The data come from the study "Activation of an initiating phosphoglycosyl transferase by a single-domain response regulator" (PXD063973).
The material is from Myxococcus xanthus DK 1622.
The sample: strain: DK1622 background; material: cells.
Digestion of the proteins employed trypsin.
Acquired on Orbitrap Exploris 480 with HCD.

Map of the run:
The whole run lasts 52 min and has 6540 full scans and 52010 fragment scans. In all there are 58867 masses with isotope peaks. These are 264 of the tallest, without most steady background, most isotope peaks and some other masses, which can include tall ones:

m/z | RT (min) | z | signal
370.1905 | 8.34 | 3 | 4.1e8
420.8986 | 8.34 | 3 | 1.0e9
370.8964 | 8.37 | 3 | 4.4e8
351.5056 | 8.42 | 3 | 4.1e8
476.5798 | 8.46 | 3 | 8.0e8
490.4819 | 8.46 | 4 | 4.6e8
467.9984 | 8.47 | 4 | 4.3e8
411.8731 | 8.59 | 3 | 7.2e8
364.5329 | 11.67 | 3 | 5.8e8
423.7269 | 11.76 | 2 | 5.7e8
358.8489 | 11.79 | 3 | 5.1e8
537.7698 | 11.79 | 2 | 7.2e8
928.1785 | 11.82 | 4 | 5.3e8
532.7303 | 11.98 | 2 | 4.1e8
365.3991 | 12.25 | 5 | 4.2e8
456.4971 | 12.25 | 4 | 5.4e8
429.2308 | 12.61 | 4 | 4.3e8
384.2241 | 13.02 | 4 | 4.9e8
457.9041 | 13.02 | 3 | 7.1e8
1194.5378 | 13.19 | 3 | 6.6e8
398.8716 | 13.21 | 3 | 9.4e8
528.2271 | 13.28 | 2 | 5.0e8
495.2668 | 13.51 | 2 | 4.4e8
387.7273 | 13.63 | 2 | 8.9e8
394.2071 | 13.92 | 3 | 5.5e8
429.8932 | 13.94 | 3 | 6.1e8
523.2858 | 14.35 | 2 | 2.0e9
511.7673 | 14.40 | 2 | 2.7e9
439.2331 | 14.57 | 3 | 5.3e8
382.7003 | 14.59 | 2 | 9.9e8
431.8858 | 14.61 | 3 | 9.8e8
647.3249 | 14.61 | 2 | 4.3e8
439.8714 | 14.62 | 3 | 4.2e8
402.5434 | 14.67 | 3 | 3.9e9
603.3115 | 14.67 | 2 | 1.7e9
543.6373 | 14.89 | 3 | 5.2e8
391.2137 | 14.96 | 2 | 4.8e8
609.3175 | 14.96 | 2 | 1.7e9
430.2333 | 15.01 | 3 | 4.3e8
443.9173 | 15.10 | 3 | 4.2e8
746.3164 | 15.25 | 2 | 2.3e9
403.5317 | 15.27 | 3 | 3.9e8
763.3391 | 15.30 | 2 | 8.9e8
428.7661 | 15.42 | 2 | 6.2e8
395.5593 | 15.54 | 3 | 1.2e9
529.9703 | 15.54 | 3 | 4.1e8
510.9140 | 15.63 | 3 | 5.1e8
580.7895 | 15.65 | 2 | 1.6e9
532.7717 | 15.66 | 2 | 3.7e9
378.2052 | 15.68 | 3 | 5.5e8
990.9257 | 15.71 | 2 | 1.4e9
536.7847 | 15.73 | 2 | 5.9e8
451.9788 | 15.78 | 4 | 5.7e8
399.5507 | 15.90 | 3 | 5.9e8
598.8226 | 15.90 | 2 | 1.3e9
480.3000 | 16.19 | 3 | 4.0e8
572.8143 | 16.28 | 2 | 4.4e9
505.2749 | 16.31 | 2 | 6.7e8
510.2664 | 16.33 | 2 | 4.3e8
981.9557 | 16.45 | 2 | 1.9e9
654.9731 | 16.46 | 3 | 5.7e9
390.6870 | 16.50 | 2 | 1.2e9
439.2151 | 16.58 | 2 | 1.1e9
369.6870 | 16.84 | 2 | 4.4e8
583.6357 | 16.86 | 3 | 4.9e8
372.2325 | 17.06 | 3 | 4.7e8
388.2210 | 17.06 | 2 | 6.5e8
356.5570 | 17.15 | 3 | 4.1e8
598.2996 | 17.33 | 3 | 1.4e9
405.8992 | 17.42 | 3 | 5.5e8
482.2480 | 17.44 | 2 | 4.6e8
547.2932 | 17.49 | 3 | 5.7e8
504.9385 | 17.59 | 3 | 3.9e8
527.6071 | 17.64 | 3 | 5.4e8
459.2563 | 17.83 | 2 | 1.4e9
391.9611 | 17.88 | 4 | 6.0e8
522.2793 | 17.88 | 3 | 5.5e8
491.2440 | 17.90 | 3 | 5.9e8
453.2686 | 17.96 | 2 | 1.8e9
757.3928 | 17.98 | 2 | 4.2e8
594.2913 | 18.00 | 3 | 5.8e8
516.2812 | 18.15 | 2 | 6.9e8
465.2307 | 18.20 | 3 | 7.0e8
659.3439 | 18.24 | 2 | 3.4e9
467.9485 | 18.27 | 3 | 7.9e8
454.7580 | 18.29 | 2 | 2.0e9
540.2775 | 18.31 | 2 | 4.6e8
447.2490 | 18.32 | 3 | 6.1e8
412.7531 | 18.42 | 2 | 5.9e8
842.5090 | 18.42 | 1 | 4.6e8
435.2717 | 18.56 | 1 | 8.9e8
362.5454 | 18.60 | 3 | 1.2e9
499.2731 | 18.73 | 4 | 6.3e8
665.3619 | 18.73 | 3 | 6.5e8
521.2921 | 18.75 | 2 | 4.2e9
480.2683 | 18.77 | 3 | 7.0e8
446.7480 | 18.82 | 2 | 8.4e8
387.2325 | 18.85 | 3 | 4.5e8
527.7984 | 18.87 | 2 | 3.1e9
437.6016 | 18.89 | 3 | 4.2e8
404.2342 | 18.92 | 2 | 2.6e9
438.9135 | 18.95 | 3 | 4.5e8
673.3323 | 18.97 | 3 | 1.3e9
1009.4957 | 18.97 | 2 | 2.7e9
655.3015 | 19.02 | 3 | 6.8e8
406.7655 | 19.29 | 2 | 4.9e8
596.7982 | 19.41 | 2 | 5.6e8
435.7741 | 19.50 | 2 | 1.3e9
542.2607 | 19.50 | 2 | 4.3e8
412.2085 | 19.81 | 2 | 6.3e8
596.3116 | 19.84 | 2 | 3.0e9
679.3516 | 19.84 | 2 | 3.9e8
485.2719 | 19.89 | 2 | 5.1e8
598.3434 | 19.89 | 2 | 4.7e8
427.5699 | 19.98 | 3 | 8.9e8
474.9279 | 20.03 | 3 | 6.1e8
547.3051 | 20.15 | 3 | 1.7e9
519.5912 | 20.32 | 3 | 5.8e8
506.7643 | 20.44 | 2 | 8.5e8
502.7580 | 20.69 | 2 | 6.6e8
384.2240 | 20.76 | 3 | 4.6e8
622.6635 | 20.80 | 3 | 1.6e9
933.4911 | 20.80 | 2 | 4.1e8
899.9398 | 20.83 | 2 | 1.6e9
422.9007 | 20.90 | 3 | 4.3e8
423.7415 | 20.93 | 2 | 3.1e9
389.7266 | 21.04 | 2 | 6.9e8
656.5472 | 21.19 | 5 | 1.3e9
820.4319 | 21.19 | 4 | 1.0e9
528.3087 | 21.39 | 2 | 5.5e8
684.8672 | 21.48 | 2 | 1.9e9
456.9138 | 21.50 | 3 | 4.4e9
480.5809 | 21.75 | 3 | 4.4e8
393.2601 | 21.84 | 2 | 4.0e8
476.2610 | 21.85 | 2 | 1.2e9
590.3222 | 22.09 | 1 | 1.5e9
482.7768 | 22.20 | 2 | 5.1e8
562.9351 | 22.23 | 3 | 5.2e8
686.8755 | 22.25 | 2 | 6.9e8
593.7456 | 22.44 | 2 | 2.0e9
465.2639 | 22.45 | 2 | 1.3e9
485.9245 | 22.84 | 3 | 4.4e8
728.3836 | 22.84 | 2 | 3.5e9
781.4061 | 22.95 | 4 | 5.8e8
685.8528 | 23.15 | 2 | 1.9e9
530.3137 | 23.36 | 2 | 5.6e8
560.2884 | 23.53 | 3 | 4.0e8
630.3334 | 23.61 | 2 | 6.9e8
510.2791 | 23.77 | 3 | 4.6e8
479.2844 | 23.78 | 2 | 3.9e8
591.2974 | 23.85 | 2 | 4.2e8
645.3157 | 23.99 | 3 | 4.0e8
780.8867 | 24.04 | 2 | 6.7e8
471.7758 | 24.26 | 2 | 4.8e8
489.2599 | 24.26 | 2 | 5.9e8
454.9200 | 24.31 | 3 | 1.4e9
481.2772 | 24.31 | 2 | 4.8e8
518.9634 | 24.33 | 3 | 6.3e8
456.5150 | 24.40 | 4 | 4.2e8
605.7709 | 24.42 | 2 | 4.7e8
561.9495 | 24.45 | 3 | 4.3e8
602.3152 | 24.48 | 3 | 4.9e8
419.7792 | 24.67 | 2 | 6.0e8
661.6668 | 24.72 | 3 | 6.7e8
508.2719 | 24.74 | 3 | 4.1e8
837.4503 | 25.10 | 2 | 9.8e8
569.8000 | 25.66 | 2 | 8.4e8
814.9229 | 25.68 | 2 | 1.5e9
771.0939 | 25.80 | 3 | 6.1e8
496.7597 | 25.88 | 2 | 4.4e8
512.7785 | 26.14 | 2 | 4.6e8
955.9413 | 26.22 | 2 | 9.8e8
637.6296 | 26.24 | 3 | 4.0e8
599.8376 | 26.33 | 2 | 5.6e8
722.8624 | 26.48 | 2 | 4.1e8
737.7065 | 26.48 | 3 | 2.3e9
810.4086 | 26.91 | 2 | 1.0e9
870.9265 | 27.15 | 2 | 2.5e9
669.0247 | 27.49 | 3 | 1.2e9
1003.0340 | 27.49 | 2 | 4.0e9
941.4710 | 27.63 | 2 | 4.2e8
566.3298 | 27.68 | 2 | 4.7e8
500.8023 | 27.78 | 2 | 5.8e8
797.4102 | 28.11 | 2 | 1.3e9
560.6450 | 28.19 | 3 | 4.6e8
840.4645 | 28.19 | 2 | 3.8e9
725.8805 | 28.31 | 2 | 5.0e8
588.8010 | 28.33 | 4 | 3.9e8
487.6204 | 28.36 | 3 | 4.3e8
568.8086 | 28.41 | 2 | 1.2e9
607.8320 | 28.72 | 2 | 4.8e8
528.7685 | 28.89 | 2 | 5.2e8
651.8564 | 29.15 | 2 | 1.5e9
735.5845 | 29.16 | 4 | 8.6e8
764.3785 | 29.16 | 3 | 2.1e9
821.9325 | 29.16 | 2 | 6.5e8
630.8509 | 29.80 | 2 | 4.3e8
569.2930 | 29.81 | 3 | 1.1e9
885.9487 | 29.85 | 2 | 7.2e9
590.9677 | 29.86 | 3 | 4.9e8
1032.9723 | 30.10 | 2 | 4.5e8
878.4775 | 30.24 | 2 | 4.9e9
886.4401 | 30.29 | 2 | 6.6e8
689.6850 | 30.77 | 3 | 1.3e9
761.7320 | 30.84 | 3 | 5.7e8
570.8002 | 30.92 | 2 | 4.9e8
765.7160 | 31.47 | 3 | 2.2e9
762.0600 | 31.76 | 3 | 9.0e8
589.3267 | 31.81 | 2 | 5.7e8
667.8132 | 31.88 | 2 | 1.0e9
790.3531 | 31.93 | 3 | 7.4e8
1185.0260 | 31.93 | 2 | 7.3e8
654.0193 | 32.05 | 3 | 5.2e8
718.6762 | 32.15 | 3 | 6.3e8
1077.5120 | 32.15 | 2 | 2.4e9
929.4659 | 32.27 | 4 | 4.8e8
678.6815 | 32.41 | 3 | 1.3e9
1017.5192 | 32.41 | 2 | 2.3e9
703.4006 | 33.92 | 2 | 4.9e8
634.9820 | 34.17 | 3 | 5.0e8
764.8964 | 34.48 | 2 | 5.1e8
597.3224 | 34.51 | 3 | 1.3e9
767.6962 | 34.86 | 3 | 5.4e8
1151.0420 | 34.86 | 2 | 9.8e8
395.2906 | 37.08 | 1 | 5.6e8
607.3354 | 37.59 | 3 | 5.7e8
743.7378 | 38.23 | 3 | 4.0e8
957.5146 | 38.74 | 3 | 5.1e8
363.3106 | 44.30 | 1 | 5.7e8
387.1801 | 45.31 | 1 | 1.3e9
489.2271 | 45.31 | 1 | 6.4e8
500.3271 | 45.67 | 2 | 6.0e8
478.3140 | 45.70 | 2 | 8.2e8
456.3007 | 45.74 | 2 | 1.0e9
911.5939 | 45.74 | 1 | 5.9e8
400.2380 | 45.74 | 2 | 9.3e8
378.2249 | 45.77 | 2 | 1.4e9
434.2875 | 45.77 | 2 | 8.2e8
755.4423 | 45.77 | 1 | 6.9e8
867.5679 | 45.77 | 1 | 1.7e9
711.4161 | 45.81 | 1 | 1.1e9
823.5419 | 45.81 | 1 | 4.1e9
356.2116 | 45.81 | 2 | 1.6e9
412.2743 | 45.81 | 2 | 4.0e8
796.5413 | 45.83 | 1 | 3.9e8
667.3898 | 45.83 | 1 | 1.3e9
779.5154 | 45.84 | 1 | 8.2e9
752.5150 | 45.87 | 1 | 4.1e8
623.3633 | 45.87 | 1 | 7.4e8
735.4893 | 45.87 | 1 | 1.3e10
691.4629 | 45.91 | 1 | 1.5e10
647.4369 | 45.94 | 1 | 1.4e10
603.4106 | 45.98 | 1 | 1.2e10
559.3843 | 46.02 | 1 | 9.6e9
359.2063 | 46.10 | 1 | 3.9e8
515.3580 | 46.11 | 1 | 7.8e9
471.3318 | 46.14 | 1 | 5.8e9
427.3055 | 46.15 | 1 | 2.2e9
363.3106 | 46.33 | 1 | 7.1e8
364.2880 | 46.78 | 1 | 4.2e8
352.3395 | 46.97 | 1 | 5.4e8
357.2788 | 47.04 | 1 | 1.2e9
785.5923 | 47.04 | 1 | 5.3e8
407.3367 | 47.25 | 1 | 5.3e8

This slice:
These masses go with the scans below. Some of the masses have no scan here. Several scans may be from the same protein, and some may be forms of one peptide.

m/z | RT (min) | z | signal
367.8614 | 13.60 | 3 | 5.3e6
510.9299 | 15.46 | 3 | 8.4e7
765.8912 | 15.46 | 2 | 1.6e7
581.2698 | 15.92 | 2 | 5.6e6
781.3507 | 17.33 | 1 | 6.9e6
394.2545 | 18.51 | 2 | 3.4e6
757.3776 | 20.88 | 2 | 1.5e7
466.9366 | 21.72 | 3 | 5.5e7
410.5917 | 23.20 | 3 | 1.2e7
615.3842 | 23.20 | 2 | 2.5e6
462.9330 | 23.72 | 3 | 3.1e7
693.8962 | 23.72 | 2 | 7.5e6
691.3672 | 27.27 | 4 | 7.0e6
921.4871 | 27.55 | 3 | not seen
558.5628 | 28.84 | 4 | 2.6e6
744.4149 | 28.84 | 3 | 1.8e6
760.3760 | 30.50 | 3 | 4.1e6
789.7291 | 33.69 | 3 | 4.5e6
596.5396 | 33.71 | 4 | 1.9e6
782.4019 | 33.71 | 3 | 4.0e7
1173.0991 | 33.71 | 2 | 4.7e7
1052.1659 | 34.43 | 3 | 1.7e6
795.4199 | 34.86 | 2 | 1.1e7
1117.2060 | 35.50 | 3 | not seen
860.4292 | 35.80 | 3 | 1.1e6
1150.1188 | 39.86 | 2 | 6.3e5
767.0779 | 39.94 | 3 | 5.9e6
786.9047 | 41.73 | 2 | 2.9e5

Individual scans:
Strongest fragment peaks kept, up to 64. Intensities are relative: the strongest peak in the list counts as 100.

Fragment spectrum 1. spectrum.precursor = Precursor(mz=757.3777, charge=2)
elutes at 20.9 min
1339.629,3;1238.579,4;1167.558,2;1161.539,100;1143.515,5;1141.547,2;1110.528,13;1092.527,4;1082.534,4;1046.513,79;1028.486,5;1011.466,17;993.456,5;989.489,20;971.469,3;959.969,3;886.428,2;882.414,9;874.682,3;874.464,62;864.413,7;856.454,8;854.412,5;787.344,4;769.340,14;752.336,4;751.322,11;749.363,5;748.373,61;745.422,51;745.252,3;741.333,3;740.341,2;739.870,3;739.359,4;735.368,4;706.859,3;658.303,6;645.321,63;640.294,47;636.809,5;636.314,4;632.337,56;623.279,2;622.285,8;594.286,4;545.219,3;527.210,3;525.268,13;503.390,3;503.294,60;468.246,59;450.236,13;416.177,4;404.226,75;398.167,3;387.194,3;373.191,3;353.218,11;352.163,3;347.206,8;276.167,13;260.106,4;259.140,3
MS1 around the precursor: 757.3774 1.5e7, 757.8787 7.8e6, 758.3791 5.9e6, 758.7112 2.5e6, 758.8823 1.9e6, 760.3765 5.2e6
Proposed sequence: [Gln->pyro-Glu]-QLKDGDELEVGATR
Confidence in the match: near certain
Peak assignments: y11 (1161.539); y10 (1046.513); y4 (404.226); y12++ (645.321); y8 (874.464); prec-H2O++ (748.373); y5 (503.294); b4 (468.246); y6 (632.337); y7 (745.422); b6 (640.294); y9 (989.489); b9 (1011.466); b7 (769.340); y2 (276.167); b4-H2O (450.236); b10 (1110.528); b5 (525.268); b3 (353.218); b7-H2O (751.322); b8 (882.414); b6-H2O (622.285); y3 (347.206); y8-H2O (856.454); b8-H2O (864.413); y12-NH3++ (636.809); b9-H2O (993.456); internal KDGD (416.177); y12-H2O++ (636.314); a10 (1082.534); b10-H2O (1092.527); y2-NH3 (259.140); b13 (1339.629); b11 (1167.558)

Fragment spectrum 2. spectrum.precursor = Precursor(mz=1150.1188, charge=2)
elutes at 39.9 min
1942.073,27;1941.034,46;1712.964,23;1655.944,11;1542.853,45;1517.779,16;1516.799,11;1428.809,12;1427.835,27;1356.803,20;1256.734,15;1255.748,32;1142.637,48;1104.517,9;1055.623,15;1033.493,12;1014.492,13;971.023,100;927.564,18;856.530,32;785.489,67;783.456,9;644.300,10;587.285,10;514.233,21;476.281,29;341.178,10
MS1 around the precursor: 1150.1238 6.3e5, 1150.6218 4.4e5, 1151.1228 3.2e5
Proposed sequence: TGSLPMGLDATLSQAAPLVTSLR
Confidence in the match: near certain
Peak assignments: y19++ (971.023); y7 (785.489); y11 (1142.637); y19 (1941.034); y15 (1542.853); y8 (856.530); y12 (1255.748); y4 (476.281); y14 (1427.835); y17 (1712.964); internal PMGLD (514.233); y13 (1356.803); y9 (927.564); y10 (1055.623); y16 (1655.944); b4-H2O (341.178); b6 (587.285); b7 (644.300)

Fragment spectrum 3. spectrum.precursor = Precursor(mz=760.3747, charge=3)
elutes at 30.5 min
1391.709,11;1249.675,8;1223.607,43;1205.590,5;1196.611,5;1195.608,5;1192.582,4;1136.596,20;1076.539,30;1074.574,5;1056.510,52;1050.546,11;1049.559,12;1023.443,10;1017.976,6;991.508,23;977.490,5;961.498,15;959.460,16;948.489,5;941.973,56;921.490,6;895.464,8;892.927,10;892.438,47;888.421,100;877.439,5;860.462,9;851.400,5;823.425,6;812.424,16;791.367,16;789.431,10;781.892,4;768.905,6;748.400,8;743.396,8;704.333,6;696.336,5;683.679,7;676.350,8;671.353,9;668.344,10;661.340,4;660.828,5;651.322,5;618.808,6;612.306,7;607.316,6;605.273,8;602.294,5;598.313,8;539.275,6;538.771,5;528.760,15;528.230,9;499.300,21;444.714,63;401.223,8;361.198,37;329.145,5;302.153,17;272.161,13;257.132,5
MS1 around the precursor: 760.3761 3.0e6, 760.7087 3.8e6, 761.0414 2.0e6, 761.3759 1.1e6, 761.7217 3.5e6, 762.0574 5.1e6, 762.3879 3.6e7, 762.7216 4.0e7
Proposed sequence: AQEPLHIASEFPAPSVEDWR
Confidence in the match: near certain
Peak assignments: y7 (888.421); y7++ (444.714); y9 (1056.510); b11 (1223.607); y2 (361.198); b10 (1076.539); y8 (959.460); y6 (791.367); y9++ (528.760); internal IAS (272.161); b13 (1391.709); b7 (789.431); b8 (860.462); internal PSVED (528.230); y4 (605.273); b11++ (612.306); b5 (539.275); y5 (704.333); a11 M+1 (1196.611); b3 (329.145); y10++ (602.294); a11 (1195.608); b12++ (660.828); b11-H2O (1205.590); b10++ (538.771)

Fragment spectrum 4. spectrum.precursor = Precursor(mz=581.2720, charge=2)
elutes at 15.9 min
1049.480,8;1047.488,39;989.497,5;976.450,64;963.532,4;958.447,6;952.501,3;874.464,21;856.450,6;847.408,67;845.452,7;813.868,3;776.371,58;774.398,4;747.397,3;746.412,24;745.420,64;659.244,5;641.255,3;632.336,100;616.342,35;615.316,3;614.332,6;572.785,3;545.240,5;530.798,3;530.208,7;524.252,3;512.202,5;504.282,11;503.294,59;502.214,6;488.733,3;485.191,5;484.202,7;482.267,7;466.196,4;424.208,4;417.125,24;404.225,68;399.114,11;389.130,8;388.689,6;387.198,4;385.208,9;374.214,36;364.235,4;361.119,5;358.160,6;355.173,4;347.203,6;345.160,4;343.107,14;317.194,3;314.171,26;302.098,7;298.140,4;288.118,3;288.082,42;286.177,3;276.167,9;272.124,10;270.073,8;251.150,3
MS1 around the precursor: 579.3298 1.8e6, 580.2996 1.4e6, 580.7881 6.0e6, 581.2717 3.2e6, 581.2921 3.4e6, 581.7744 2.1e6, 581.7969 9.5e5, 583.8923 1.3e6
Against scan 1, the neutral mass is about 352.21 Da lighter. Recurring here: that scan's y2, y3, y4, y5, y6, y7, y8 and y9. Moved by the same mass: scan 1's b6 to 288.082 (b3 here), b7 to 417.125 (b4 here), b8 to 530.208 (b5 here), b9 to 659.244 (b6 here).
Proposed sequence: DGDELEVGATR
Confidence in the match: near certain
Peak assignments: y6 (632.336); y4 (404.225); y7 (745.420); y5 (503.294); b3 (288.082); b4 (417.125); y8 (874.464); b4-H2O (399.114); y2 (276.167); b3-H2O (270.073); a4 (389.130); b5 (530.208); internal GDE (302.098); y3 (347.203); y8-H2O (856.450); y6-H2O (614.332); a5 (502.214); internal DEL (358.160); b6 (659.244); b5-H2O (512.202); y9 (989.497); y4-NH3 (387.198)
Probably mixed in: IAEAC[Carbamidomethyl]LEGAAR/2 at m/z 580.79, with b3 (314.171); y3 (317.194); y4 (374.214); b4 (385.208); b5 (545.240); y6 (616.342); y7 (776.371); y8 (847.408); y9 (976.450); y10 (1047.488)

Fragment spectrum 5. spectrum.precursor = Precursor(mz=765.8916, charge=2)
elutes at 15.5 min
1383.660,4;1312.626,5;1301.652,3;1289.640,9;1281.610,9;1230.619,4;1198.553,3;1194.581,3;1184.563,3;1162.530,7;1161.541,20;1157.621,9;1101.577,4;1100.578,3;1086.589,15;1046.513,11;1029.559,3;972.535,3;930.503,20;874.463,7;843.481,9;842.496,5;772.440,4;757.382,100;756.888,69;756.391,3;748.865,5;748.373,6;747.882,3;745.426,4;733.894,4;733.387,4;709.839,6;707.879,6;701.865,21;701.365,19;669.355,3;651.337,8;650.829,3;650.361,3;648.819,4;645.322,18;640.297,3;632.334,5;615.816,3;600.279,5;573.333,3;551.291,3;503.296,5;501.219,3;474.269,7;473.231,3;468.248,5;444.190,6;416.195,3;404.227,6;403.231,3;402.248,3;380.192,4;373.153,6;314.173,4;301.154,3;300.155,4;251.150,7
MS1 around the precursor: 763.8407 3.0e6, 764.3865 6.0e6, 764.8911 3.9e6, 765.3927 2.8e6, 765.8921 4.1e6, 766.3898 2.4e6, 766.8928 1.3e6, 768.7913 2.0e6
Compared with scan 1, the neutral mass is about 17.03 Da heavier. Shared peaks include that scan's y4, y5, y6, y7, y8, y10, y11 and y12++.
Proposed sequence: QLKDGDELEVGATR
Confidence in the match: near certain
Peak assignments: prec-NH3++ (757.382); prec-H2O++ (756.888); y13++ (701.865); y11 (1161.541); y12++ (645.322); y10 (1046.513); y12 (1289.640); y8 (874.463); y4 (404.227); y5 (503.296); y6 (632.334); b4-NH3 (468.248); y7 (745.426); b6-NH3 (640.297); internal KDG (301.154)

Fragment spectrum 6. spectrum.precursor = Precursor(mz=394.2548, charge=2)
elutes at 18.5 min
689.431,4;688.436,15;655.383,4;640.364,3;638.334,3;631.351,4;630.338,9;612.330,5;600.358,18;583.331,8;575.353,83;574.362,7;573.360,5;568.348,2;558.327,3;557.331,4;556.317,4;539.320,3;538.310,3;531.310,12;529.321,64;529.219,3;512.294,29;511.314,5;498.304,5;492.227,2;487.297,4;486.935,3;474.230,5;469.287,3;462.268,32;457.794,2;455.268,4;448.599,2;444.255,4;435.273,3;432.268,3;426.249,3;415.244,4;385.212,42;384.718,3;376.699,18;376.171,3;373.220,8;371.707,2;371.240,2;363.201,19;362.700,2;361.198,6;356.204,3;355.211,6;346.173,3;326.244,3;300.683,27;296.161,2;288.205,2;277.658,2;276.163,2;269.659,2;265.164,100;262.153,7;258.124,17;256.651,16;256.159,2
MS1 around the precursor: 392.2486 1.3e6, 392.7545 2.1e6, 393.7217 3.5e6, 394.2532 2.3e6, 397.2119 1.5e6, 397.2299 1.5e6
Proposed sequence: VLLVSTR
Confidence in the match: near certain
Peak assignments: y5 (575.353); y4 (462.268); y3 (363.201); y6 (688.436); y4-H2O (444.255); b3 (326.244); y3-NH3 (346.173); y5-NH3 (558.327)

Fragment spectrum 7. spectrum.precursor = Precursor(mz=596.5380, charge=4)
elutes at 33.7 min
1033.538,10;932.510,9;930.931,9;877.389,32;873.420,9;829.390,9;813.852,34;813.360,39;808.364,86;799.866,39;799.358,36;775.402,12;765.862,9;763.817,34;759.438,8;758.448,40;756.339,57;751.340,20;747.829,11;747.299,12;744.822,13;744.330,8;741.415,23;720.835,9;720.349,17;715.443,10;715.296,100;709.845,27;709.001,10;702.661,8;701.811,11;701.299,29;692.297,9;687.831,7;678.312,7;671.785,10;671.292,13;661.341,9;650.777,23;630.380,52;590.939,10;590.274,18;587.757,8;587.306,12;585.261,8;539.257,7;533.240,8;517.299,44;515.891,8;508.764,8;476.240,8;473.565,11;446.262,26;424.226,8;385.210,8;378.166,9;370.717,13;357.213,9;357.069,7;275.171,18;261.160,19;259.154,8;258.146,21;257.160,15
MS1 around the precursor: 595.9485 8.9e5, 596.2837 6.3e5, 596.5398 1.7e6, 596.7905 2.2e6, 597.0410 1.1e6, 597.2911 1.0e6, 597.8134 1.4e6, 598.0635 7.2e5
Proposed sequence: FLYVDPTEPAEEPVQLAAEVK with a calcium ion in place of two protons (+37.947 Da) (unlocalised)
Confidence in the match: toss-up
Peak assignments: y6 (630.380); y5 (517.299); y7 (758.448); y13++ (709.845); y4 (446.262); y7-NH3 (741.415); b2 (261.160); y7-H2O++ (370.717); y14-NH3++ (765.862); y17++ (930.931); y16++ (873.420); y3-H2O (357.213); internal YVD (378.166); y5++ (259.154); b3 (424.226); internal LAAE (385.210)

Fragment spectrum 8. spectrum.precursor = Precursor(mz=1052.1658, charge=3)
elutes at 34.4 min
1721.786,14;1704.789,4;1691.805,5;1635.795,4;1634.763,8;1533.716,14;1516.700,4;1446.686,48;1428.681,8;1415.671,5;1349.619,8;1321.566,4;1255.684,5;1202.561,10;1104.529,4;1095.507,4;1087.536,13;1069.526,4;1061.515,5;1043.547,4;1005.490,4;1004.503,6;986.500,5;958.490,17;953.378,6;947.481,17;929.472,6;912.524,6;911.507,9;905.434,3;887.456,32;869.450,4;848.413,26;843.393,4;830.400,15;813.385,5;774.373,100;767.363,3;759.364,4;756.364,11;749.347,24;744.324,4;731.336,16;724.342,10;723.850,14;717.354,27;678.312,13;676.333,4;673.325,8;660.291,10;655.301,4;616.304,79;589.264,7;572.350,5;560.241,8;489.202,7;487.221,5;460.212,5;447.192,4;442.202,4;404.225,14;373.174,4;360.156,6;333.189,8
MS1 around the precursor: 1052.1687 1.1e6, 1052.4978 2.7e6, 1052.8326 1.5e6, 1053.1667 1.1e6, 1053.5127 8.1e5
Proposed sequence: ATAESFAAVVGGADSVSTSPFDEALGTPDASAR
Confidence in the match: near certain
Peak assignments: y8 (774.373); y6 (616.304); y14 (1446.686); y9 (887.456); y7 (717.354); b9 (848.413); b8 (749.347); b10 (947.481); y10 (958.490); b8-H2O (731.336); b9-H2O (830.400); y4 (404.225); y14++ (723.850); y15 (1533.716); y17 (1721.786); b7 (678.312); y11 (1087.536); y8-H2O (756.364); b7-H2O (660.291); y12 (1202.561); y14-H2O (1428.681); y16 (1634.763); y13 (1349.619); y3 (333.189); b6-H2O (589.264); internal PFD (360.156); b10-H2O (929.472); b11 (1004.503); b12 (1061.515); b16-H2O (1415.671); b11-H2O (986.500); y23-H2O++ (1095.507); y11-H2O (1069.526); y15-NH3 (1516.700); y9-H2O (869.450); b4 (373.174); y15++ (767.363)

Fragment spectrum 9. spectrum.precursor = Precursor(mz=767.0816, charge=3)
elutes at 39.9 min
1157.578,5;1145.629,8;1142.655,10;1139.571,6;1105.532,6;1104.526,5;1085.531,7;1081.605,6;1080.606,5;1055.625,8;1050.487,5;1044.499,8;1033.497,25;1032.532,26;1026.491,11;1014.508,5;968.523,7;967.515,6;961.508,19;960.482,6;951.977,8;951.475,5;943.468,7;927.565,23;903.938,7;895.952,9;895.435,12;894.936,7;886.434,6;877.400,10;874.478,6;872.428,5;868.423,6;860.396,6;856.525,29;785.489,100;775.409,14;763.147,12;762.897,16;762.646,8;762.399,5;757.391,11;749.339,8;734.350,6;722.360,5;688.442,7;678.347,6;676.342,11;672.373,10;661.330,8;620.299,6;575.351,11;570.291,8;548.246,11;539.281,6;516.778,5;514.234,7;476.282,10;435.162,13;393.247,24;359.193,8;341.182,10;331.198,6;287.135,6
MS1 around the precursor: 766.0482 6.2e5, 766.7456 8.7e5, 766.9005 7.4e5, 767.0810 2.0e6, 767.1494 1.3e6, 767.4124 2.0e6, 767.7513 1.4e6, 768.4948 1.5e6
Same neutral mass as scan 2, in a different charge state and at about the same time. Shared peaks include that scan's y4, y7, y8, y9, y10 and y11.
Proposed sequence: TGSLPMGLDATLSQAAPLVTSLR
Confidence in the match: near certain
Peak assignments: y7 (785.489); y8 (856.525); y7++ (393.247); y9 (927.565); y5 (575.351); b11-H2O (1026.491); b8 (757.391); y11 (1142.655); b4-H2O (341.182); y4 (476.282); b11 (1044.499); b4 (359.193); y10 (1055.625); internal PMGLD (514.234); y6 (688.442); b10 (943.468); a4 (331.198); b12-H2O (1139.571); internal SQA (287.135); b12 (1157.578); b9 (872.428)
Probably mixed in: QHDALLGAEDPKLSEMALLASVVHTYQK/4 at m/z 766.90, with y4 (539.281); y5 (676.342); y6 (775.409); y7 (874.478); y8 (961.508); b10 (1050.487); y10 (1145.629)

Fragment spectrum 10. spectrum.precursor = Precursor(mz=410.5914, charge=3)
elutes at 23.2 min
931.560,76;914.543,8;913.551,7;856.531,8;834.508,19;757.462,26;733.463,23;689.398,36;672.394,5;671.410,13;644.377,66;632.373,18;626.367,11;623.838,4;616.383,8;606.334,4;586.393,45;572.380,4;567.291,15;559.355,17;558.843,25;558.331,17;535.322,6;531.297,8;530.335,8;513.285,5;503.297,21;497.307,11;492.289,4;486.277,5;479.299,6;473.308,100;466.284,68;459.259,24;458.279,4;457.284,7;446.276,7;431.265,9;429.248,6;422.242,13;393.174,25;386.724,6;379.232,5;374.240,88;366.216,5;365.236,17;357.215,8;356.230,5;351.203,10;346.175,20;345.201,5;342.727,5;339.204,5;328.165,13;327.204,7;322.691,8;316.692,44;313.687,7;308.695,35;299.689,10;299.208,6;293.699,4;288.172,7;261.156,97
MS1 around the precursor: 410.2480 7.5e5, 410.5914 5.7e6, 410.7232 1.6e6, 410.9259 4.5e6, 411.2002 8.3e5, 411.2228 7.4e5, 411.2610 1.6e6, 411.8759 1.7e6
Proposed sequence: IGKPTFLVINK
Confidence in the match: near certain
Peak assignments: y4 (473.308); y2 (261.156); y3 (374.240); y8 (931.560); y8++ (466.284); b6 (644.377); y5 (586.393); b7 (757.462); y10++ (558.843); internal PTFL (459.259); y6 (733.463); internal PTF (346.175); y7 (834.508); internal PTFLV (558.331); internal PTF-H2O (328.165); internal PTFLVI (671.410); b6-H2O (626.367); b5 (497.307); y3-NH3 (357.215); a6 (616.383); y8-NH3 (914.543); b6++ (322.691); y9++ (530.335); b8 (856.531); y8-H2O++ (457.284); b6-H2O++ (313.687); internal KPT (327.204); y8-H2O (913.551); b5-H2O (479.299); b3 (299.208); b7++ (379.232); y3-H2O (356.230); y5++ (293.699)
Probably mixed in: MGPLAFGK/2 at m/z 410.72, with y3 (351.203); y4 (422.242); y5 (535.322); y6 (632.373); y7 (689.398)

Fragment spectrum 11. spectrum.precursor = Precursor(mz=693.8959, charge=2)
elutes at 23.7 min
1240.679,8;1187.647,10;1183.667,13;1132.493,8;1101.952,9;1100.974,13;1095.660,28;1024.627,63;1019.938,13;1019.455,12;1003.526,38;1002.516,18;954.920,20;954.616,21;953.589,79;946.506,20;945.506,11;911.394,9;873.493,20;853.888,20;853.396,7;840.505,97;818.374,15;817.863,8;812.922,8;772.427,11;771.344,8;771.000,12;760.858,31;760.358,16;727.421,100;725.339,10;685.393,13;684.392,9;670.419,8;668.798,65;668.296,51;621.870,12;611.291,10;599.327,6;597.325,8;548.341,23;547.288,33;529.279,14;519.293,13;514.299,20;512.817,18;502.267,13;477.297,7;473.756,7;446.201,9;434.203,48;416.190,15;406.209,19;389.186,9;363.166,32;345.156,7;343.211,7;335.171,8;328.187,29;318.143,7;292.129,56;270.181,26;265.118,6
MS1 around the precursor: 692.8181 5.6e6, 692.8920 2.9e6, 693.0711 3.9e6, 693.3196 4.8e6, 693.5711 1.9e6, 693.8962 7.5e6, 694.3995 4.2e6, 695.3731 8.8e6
Proposed sequence: SGFAALIGRPNVGK
Confidence in the match: near certain
Peak assignments: y7 (727.421); y8 (840.505); y9 (953.589); y10 (1024.627); b3 (292.129); b5 (434.203); b6 (547.288); b4 (363.166); y11 (1095.660); y5 (514.299); b9 (873.493); a5 (406.209); y10++ (512.817); b5-H2O (416.190); b6-H2O (529.279); b12 (1183.667); a6 (519.293); y12++ (621.870); b13 (1240.679); a4 (335.171); y9++ (477.297); b4-H2O (345.156)

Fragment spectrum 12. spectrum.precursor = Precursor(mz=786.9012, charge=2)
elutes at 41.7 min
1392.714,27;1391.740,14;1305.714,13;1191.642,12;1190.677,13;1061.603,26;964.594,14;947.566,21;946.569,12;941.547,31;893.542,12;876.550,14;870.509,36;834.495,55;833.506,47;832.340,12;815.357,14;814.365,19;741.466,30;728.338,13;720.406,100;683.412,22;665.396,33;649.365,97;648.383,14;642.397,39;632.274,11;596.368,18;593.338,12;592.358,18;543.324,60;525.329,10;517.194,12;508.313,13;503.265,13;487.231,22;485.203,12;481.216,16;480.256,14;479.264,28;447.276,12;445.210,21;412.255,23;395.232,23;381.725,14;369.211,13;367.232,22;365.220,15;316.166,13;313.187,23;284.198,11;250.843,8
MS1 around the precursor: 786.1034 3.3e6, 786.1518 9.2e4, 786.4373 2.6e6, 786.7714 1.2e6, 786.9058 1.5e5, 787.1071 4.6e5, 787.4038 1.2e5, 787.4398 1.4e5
Proposed sequence: [Gln->pyro-Glu]-QEFPFAEVVPISAR
Confidence in the match: very likely
Peak assignments: y5 (543.324); y6 (642.397); y8 (870.509); y9 (941.547); y7 (741.466); internal PFAE (445.210); y3-NH3 (316.166); y11++ (593.338); b4 (485.203); b5 (632.274)
Probably mixed in: QLAVLASPLASNEDLLAGLNFAK/3 at m/z 785.77, with b3 (313.187); y3 (365.220); b4 (412.255); y4 (479.264); y6 (649.365); b7 (683.412); y7 (720.406); b10 (964.594); y10 (1061.603)

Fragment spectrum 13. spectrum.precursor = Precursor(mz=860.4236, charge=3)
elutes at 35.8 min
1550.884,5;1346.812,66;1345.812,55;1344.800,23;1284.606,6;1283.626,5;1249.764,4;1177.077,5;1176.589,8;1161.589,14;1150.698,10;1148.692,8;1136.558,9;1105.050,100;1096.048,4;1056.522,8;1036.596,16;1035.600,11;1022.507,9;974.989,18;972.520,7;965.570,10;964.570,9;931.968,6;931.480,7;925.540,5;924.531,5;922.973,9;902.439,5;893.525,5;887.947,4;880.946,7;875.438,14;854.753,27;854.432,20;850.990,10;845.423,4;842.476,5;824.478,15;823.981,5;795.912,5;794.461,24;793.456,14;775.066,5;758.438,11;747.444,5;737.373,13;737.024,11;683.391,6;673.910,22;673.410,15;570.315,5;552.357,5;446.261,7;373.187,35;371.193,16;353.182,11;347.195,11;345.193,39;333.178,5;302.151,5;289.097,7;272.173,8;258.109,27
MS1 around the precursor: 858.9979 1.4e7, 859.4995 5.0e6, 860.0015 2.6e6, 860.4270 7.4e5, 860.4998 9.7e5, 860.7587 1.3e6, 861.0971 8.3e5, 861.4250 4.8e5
Proposed sequence: QEIPYSTAVVVDIFDESEREPR
Confidence in the match: very likely
Peak assignments: y19++ (1105.050); internal SER (373.187); b2 (258.109); prec-NH3+++ (854.753); prec-H2O+++ (854.432); y17++ (974.989); b3 (371.193); y20++ (1161.589); b3-H2O (353.182); y16-NH3++ (922.973); y18++ (1056.522); y2 (272.173); y15++ (880.946); y16++ (931.480); y7 (902.439); y14++ (845.423); y19-H2O++ (1096.048)

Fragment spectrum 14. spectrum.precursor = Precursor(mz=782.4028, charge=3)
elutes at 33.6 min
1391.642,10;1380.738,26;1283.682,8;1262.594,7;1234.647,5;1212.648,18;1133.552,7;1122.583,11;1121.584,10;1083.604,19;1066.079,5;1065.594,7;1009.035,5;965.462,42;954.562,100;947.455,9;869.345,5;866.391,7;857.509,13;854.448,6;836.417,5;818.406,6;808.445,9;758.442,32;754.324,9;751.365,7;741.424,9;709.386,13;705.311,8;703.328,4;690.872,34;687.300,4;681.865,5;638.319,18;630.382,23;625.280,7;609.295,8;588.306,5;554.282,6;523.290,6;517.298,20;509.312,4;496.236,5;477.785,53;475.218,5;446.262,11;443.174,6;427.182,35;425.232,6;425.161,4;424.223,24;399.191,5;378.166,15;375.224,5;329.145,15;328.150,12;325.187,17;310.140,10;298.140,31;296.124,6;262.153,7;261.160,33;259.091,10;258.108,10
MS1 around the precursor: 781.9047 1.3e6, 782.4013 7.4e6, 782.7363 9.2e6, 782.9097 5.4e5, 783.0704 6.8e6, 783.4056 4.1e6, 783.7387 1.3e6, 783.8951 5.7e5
Proposed sequence: FLYVDPTEPAEEPVQLAAEVK
Confidence in the match: near certain
Peak assignments: y9 (954.562); y9++ (477.785); b8 (965.462); internal EPAE (427.182); y13++ (690.872); b2 (261.160); y7 (758.442); internal EPA (298.140); y13 (1380.738); b3 (424.223); y6 (630.382); y5 (517.298); y10 (1083.604); b5 (638.319); y11 (1212.648); internal PVQ (325.187); internal YVD (378.166); y8 (857.509); internal PTE (328.150); y4 (446.262); internal PTE-H2O (310.140); b12 (1391.642); internal EE (259.091); b8-H2O (947.455); y12 (1283.682); b11 (1262.594); y10-H2O (1065.594); internal PTEPAE (625.280); b10 (1133.552); b4 (523.290); y16++ (854.448); b7-H2O (818.406); internal TEPA (399.191); y13-H2O++ (681.865); y3 (375.224); internal YVDP (475.218); b7 (836.417); internal PVQLA (509.312)

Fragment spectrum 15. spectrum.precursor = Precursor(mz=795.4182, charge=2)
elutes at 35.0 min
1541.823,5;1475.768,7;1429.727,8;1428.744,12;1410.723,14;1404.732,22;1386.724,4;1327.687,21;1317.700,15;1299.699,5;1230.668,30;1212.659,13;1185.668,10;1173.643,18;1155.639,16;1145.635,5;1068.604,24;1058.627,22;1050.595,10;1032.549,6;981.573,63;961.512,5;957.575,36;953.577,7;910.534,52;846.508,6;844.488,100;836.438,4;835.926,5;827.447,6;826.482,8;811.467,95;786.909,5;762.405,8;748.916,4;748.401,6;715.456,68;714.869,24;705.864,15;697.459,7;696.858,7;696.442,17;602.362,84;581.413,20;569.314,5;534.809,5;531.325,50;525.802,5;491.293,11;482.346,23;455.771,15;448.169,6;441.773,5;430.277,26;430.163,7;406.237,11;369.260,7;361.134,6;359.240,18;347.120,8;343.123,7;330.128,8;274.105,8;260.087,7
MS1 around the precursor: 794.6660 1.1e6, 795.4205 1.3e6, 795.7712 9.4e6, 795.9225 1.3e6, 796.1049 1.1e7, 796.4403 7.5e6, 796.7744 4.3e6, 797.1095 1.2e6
Proposed sequence: QEFPFAEVVPISAR
Confidence in the match: toss-up
Peak assignments: y11 (1185.668); prec-NH3++ (786.909)
Probably mixed in: RVLIVDDVASSGDTLELATALAR/3 at m/z 795.77, with y3 (359.240); b3 (369.260); y4 (430.277); b4 (482.346); y5 (531.325); b5 (581.413); y6 (602.362); b6 (696.442); b7 (811.467); y8 (844.488); b8 (910.534); y9 (957.575); b9 (981.573); y10 (1058.627); b10 (1068.604); b11 (1155.639); y11 (1173.643); b12 (1212.659); y12 (1230.668); y13 (1317.700); b13 (1327.687); y14 (1404.732); y15 (1475.768); b15 (1541.823)

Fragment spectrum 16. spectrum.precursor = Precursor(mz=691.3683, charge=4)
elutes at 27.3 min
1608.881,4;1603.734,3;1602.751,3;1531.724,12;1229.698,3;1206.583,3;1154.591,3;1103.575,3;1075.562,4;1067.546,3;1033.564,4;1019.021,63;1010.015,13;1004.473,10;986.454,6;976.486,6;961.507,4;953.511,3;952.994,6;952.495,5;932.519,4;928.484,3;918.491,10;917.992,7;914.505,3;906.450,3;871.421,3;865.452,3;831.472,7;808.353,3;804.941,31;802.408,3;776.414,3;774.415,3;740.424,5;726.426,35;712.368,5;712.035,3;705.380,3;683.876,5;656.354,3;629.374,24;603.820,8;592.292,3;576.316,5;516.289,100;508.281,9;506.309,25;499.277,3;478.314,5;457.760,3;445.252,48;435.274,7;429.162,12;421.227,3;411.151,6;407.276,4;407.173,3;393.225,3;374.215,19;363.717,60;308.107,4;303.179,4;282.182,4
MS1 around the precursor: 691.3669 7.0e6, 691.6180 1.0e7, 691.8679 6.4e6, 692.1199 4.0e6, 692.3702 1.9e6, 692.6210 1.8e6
Proposed sequence: LLAHAPLDTTPVHLEPESDPLAAAQR
Confidence in the match: near certain
Peak assignments: y5 (516.289); b19++ (1019.021); y7++ (363.717); y4 (445.252); y7 (726.426); b15++ (804.941); b5 (506.309); y6 (629.374); y3 (374.215); b19-H2O++ (1010.015); internal PESD (429.162); b17++ M+1 (918.491); b10-H2O++ (508.281); b8 (831.472); b17++ (917.992); b4 (435.274); b18-H2O++ M+1 (952.994); b13++ (683.876); b14++ (740.424); internal PVHLE (576.316); a5 (478.314); b20+++ M+1 (712.368); b18-H2O++ (952.495); y2 (303.179); b15 (1608.881); internal APL (282.182); b9 (932.519); b10 (1033.564); a4 (407.276); b18++ (961.507); y8++ (421.227); b20+++ (712.035); b9-H2O (914.505); internal LAHA (393.225); y9 (928.484); b12 (1229.698); b20++ (1067.546); y16++ (865.452); b9-H2O++ (457.760); y11 (1154.591)

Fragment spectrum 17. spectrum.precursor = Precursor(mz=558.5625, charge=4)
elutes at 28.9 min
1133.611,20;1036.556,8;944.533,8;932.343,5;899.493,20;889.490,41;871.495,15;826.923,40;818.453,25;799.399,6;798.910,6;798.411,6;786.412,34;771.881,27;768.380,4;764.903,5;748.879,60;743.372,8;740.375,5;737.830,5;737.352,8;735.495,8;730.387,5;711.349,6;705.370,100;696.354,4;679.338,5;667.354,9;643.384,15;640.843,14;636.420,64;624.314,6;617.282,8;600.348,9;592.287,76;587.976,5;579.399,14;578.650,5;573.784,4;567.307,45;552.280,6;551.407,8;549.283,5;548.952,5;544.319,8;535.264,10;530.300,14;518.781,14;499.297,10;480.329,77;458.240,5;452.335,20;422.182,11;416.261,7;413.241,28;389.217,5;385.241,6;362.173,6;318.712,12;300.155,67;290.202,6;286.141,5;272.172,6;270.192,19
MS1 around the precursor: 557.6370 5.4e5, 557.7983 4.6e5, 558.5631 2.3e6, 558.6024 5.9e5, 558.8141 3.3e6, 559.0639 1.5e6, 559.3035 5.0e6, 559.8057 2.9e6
Proposed sequence: RLPIVGVSEFPHLGETPVQR
Confidence in the match: near certain
Peak assignments: y12++ (705.370); b4 (480.329); b6 (636.420); y13++ (748.879); y10++ (567.307); y15++ (826.923); y7 (786.412); y10 (1133.611); a4 (452.335); y8 (899.493); b2 (270.192); y11++ (640.843); y9++ (518.781); b5 (579.399); b6++ (318.712); y4 (499.297); y5 (600.348); a5 (551.407); b7 (735.495); y9 (1036.556); y14++ M+1 (798.910); b5++ (290.202); y14++ (798.411); y13-NH3++ (740.375); y12-H2O++ (696.354)
Probably mixed in: DIAIIGLSC[Carbamidomethyl]R/2 at m/z 559.31, with b3 (300.155); b4 (413.241); y3 (422.182); y4 (535.264); y5 (592.287); y7 (818.453); y8 (889.490)

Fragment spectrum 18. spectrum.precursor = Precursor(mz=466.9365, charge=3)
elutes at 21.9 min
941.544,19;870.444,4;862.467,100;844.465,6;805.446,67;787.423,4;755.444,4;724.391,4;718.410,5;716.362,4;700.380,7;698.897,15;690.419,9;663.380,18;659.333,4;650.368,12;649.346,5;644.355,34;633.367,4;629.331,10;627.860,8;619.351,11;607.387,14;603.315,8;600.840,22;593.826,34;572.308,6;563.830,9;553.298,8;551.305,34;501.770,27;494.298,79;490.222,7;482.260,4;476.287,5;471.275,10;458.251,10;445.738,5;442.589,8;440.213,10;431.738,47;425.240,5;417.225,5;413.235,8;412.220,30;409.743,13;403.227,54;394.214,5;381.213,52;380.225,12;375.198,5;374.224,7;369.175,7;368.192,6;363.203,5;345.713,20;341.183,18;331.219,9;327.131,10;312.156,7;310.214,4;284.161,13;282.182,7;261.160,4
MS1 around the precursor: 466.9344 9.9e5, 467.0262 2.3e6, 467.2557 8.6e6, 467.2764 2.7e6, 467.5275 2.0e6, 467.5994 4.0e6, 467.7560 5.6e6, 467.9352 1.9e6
Proposed sequence: unidentified

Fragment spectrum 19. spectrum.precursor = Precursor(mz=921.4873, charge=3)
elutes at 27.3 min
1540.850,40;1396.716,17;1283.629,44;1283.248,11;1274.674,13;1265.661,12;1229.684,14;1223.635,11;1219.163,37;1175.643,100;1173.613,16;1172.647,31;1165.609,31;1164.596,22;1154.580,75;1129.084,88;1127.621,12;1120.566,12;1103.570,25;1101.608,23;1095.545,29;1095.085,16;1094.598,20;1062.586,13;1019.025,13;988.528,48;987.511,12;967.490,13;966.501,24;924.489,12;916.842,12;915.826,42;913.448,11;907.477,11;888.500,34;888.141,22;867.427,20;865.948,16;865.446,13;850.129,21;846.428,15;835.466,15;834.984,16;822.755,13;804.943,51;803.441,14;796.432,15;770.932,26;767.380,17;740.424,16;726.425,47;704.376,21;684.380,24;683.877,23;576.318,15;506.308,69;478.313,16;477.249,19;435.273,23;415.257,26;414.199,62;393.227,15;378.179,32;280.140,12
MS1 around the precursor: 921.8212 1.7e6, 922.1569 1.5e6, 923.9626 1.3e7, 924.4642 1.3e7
Same neutral mass as scan 16, in a different charge state and at about the same time. Shared peaks include scan 16's b12, b13++, b14++, b15++, b19++, y7, y11 and y16++.
Proposed sequence: LLAHAPLDTTPVHLEPESDPLAAAQR
Confidence in the match: very likely
Peak assignments: y21++ (1129.084); y11 (1154.580); b5 (506.308); b15++ (804.943); y7 (726.425); y12 (1283.629); prec-NH3+++ (915.826); b13++ M+1 (684.380); y18++ (966.501); b13++ (683.877); b4 (435.273); y22++ (1164.596); internal HLEP (477.249); y13 (1396.716); y14++ (767.380); a5 (478.313); b14++ (740.424); y16++ M+1 (865.948); internal PVHLE (576.318); internal LAHA (393.227); b12 (1229.684); y16++ (865.446); b19++ (1019.025); internal AHA (280.140); y21-NH3++ (1120.566)

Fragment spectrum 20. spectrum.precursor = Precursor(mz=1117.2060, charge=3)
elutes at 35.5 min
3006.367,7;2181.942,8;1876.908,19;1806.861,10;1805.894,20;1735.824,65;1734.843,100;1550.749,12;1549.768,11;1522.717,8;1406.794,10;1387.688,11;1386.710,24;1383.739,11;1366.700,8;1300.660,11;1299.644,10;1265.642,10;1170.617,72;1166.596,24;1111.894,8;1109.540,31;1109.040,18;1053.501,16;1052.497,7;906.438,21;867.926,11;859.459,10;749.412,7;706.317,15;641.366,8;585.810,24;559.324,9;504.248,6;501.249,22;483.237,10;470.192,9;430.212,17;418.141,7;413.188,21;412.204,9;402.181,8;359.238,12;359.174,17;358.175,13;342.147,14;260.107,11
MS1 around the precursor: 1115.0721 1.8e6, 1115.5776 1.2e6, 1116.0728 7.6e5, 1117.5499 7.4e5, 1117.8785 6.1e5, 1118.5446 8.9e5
Proposed sequence: GTQALGLTEGGWLVC[Carbamidomethyl]QEYSEPDVTQAAEAIR
Confidence in the match: very likely
Peak assignments: y11 (1170.617); y13 (1386.710); y11++ (585.810); internal LVC[Carbamidomethyl]Q (501.249); b4 (358.175); y3 (359.238); y14 (1549.768); b14 (1383.739); y8 (859.459); y16 (1806.861); y12 (1299.644); y5 (559.324); b14-NH3 (1366.700); b7 (641.366); internal C[Carbamidomethyl]QE (418.141)

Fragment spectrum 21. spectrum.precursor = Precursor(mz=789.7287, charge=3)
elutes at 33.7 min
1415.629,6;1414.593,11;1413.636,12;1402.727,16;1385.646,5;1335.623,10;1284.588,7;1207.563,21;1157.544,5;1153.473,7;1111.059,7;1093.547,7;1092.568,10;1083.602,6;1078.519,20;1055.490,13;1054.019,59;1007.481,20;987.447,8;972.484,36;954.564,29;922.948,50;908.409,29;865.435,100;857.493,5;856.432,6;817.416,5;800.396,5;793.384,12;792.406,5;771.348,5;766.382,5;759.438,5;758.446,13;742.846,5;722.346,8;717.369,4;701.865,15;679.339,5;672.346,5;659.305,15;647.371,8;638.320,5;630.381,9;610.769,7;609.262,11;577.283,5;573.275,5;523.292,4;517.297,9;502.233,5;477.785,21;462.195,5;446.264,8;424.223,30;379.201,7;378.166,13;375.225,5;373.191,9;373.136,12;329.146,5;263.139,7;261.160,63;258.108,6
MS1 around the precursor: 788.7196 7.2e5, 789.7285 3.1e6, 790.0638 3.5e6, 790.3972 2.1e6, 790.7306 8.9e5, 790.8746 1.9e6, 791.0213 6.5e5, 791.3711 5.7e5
Compared with scan 14, the neutral mass is about 21.98 Da heavier. Recurring here: that scan's y3, y4, y5, y6, y7, y9, y9++ and y10. Shifted by that mass, divided by the ion's charge: that scan's b8 to 987.447, b11 to 1284.588, b12 to 1413.636, y16++ to 865.435.
Proposed sequence: FLYVDPTEPAEEPVQLAAEVK, carrying a sodium ion in place of a proton (+21.982 Da) at an undetermined site
Confidence in the match: very likely
Peak assignments: y16++ (865.435); b2 (261.160); y19++ (1054.019); y17++ (922.948); y18++ (972.484); b3 (424.223); y9 (954.564); y9++ (477.785); y7 (758.446); internal YVD (378.166); b12 (1413.636); y6 (630.381); y5 (517.297); y4 (446.264); b8 (987.447); b11 (1284.588); internal YV (263.139); y16-H2O++ (856.432); y10 (1083.602); y3 (375.225); y14++ (766.382); b5 (638.320); b6-H2O (717.369); b4 (523.292)

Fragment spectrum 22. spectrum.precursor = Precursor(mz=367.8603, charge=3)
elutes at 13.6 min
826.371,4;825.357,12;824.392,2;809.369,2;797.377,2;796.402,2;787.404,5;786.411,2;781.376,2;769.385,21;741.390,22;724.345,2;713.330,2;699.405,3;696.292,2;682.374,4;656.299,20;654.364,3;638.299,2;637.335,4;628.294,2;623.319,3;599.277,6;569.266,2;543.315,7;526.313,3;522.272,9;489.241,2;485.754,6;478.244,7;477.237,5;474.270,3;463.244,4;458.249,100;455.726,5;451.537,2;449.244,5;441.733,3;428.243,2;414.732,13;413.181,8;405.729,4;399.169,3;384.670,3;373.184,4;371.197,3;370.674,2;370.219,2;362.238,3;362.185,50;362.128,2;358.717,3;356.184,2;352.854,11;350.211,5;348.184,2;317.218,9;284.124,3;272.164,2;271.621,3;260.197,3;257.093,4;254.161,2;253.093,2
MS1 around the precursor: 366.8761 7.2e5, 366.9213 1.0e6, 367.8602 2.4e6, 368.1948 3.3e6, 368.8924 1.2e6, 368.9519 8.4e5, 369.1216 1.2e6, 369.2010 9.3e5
Proposed sequence: WSERPEGLK
Confidence in the match: near certain
Peak assignments: y8++ (458.249); prec-NH3+++ (362.185); y7++ (414.732); b7-NH3 (825.357); y3 (317.218); b7-NH3++ (413.181); y5 (543.315); y8-H2O++ (449.244); y6++ (350.211); y7-H2O++ (405.729); internal SER (373.184); b6-NH3++ (384.670); y2 (260.197); internal PEG (284.124); b4-NH3++ (271.621); internal RP (254.161); y5++ (272.164)

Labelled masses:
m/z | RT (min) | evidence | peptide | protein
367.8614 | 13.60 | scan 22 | WSERPEGLK | era
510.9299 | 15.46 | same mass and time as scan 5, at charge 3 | QLKDGDELEVGATR | FHA domain protein (Q1D9I9)
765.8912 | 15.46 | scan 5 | QLKDGDELEVGATR | FHA domain protein (Q1D9I9)
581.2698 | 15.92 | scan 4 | DGDELEVGATR | FHA domain protein (Q1D9I9)
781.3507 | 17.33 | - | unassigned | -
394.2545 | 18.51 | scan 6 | VLLVSTR | mutA
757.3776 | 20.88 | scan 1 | [Gln->pyro-Glu]-QLKDGDELEVGATR | FHA domain protein (Q1D9I9)
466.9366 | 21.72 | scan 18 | unassigned | -
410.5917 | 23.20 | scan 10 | IGKPTFLVINK | era
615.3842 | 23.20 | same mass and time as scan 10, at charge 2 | IGKPTFLVINK | era
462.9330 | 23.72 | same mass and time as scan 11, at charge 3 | SGFAALIGRPNVGK | era
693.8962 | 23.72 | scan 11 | SGFAALIGRPNVGK | era
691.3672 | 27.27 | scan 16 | LLAHAPLDTTPVHLEPESDPLAAAQR | mutA
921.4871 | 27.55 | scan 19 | LLAHAPLDTTPVHLEPESDPLAAAQR | mutA
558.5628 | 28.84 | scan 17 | RLPIVGVSEFPHLGETPVQR | mutA
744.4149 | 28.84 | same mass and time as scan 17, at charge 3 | RLPIVGVSEFPHLGETPVQR | mutA
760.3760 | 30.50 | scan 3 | AQEPLHIASEFPAPSVEDWR | mutA
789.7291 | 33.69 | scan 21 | FLYVDPTEPAEEPVQLAAEVK, carrying a sodium ion in place of a proton (+21.982 Da) at an undetermined site | FHA domain protein (Q1D9I9)
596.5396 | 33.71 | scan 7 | FLYVDPTEPAEEPVQLAAEVK with a calcium ion in place of two protons (+37.947 Da); the site is not settled (only a guess) | FHA domain protein (Q1D9I9), if the peptide is right
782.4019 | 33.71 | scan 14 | FLYVDPTEPAEEPVQLAAEVK | FHA domain protein (Q1D9I9)
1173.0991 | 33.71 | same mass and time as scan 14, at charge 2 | FLYVDPTEPAEEPVQLAAEVK | FHA domain protein (Q1D9I9)
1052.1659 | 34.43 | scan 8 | ATAESFAAVVGGADSVSTSPFDEALGTPDASAR | mutA
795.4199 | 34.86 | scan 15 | QEFPFAEVVPISAR (uncertain) | era, if the peptide is right
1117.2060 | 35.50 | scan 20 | GTQALGLTEGGWLVC[Carbamidomethyl]QEYSEPDVTQAAEAIR | mutA
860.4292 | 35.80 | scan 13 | QEIPYSTAVVVDIFDESEREPR | era
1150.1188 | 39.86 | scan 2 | TGSLPMGLDATLSQAAPLVTSLR | mutA
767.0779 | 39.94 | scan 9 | TGSLPMGLDATLSQAAPLVTSLR | mutA
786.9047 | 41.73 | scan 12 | [Gln->pyro-Glu]-QEFPFAEVVPISAR | era

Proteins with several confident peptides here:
- Scans 1, 4, 5, 14 and 21: 3 peptides of FHA domain protein (MXAN_2464, Q1D9I9). These scans cover residues 213-247 of its 356 residues. Scan 7 may belong here too.
- Scans 2, 3, 6, 8, 9, 16, 17, 19 and 20: 7 peptides of Methylmalonyl-CoA mutase, beta subunit (mutA, Q1DA38). These scans cover residues 2-21, 68-98, 129-154, 184-206, 214-220, 324-356 and 437-456 of its 626 residues.
- Scans 10, 11, 12, 13 and 22: 5 peptides of GTPase Era (era, Q1D5X6). These scans cover residues 9-22, 120-130, 148-161, 212-233 and 301-309 of its 314 residues. Scan 15 may belong here too.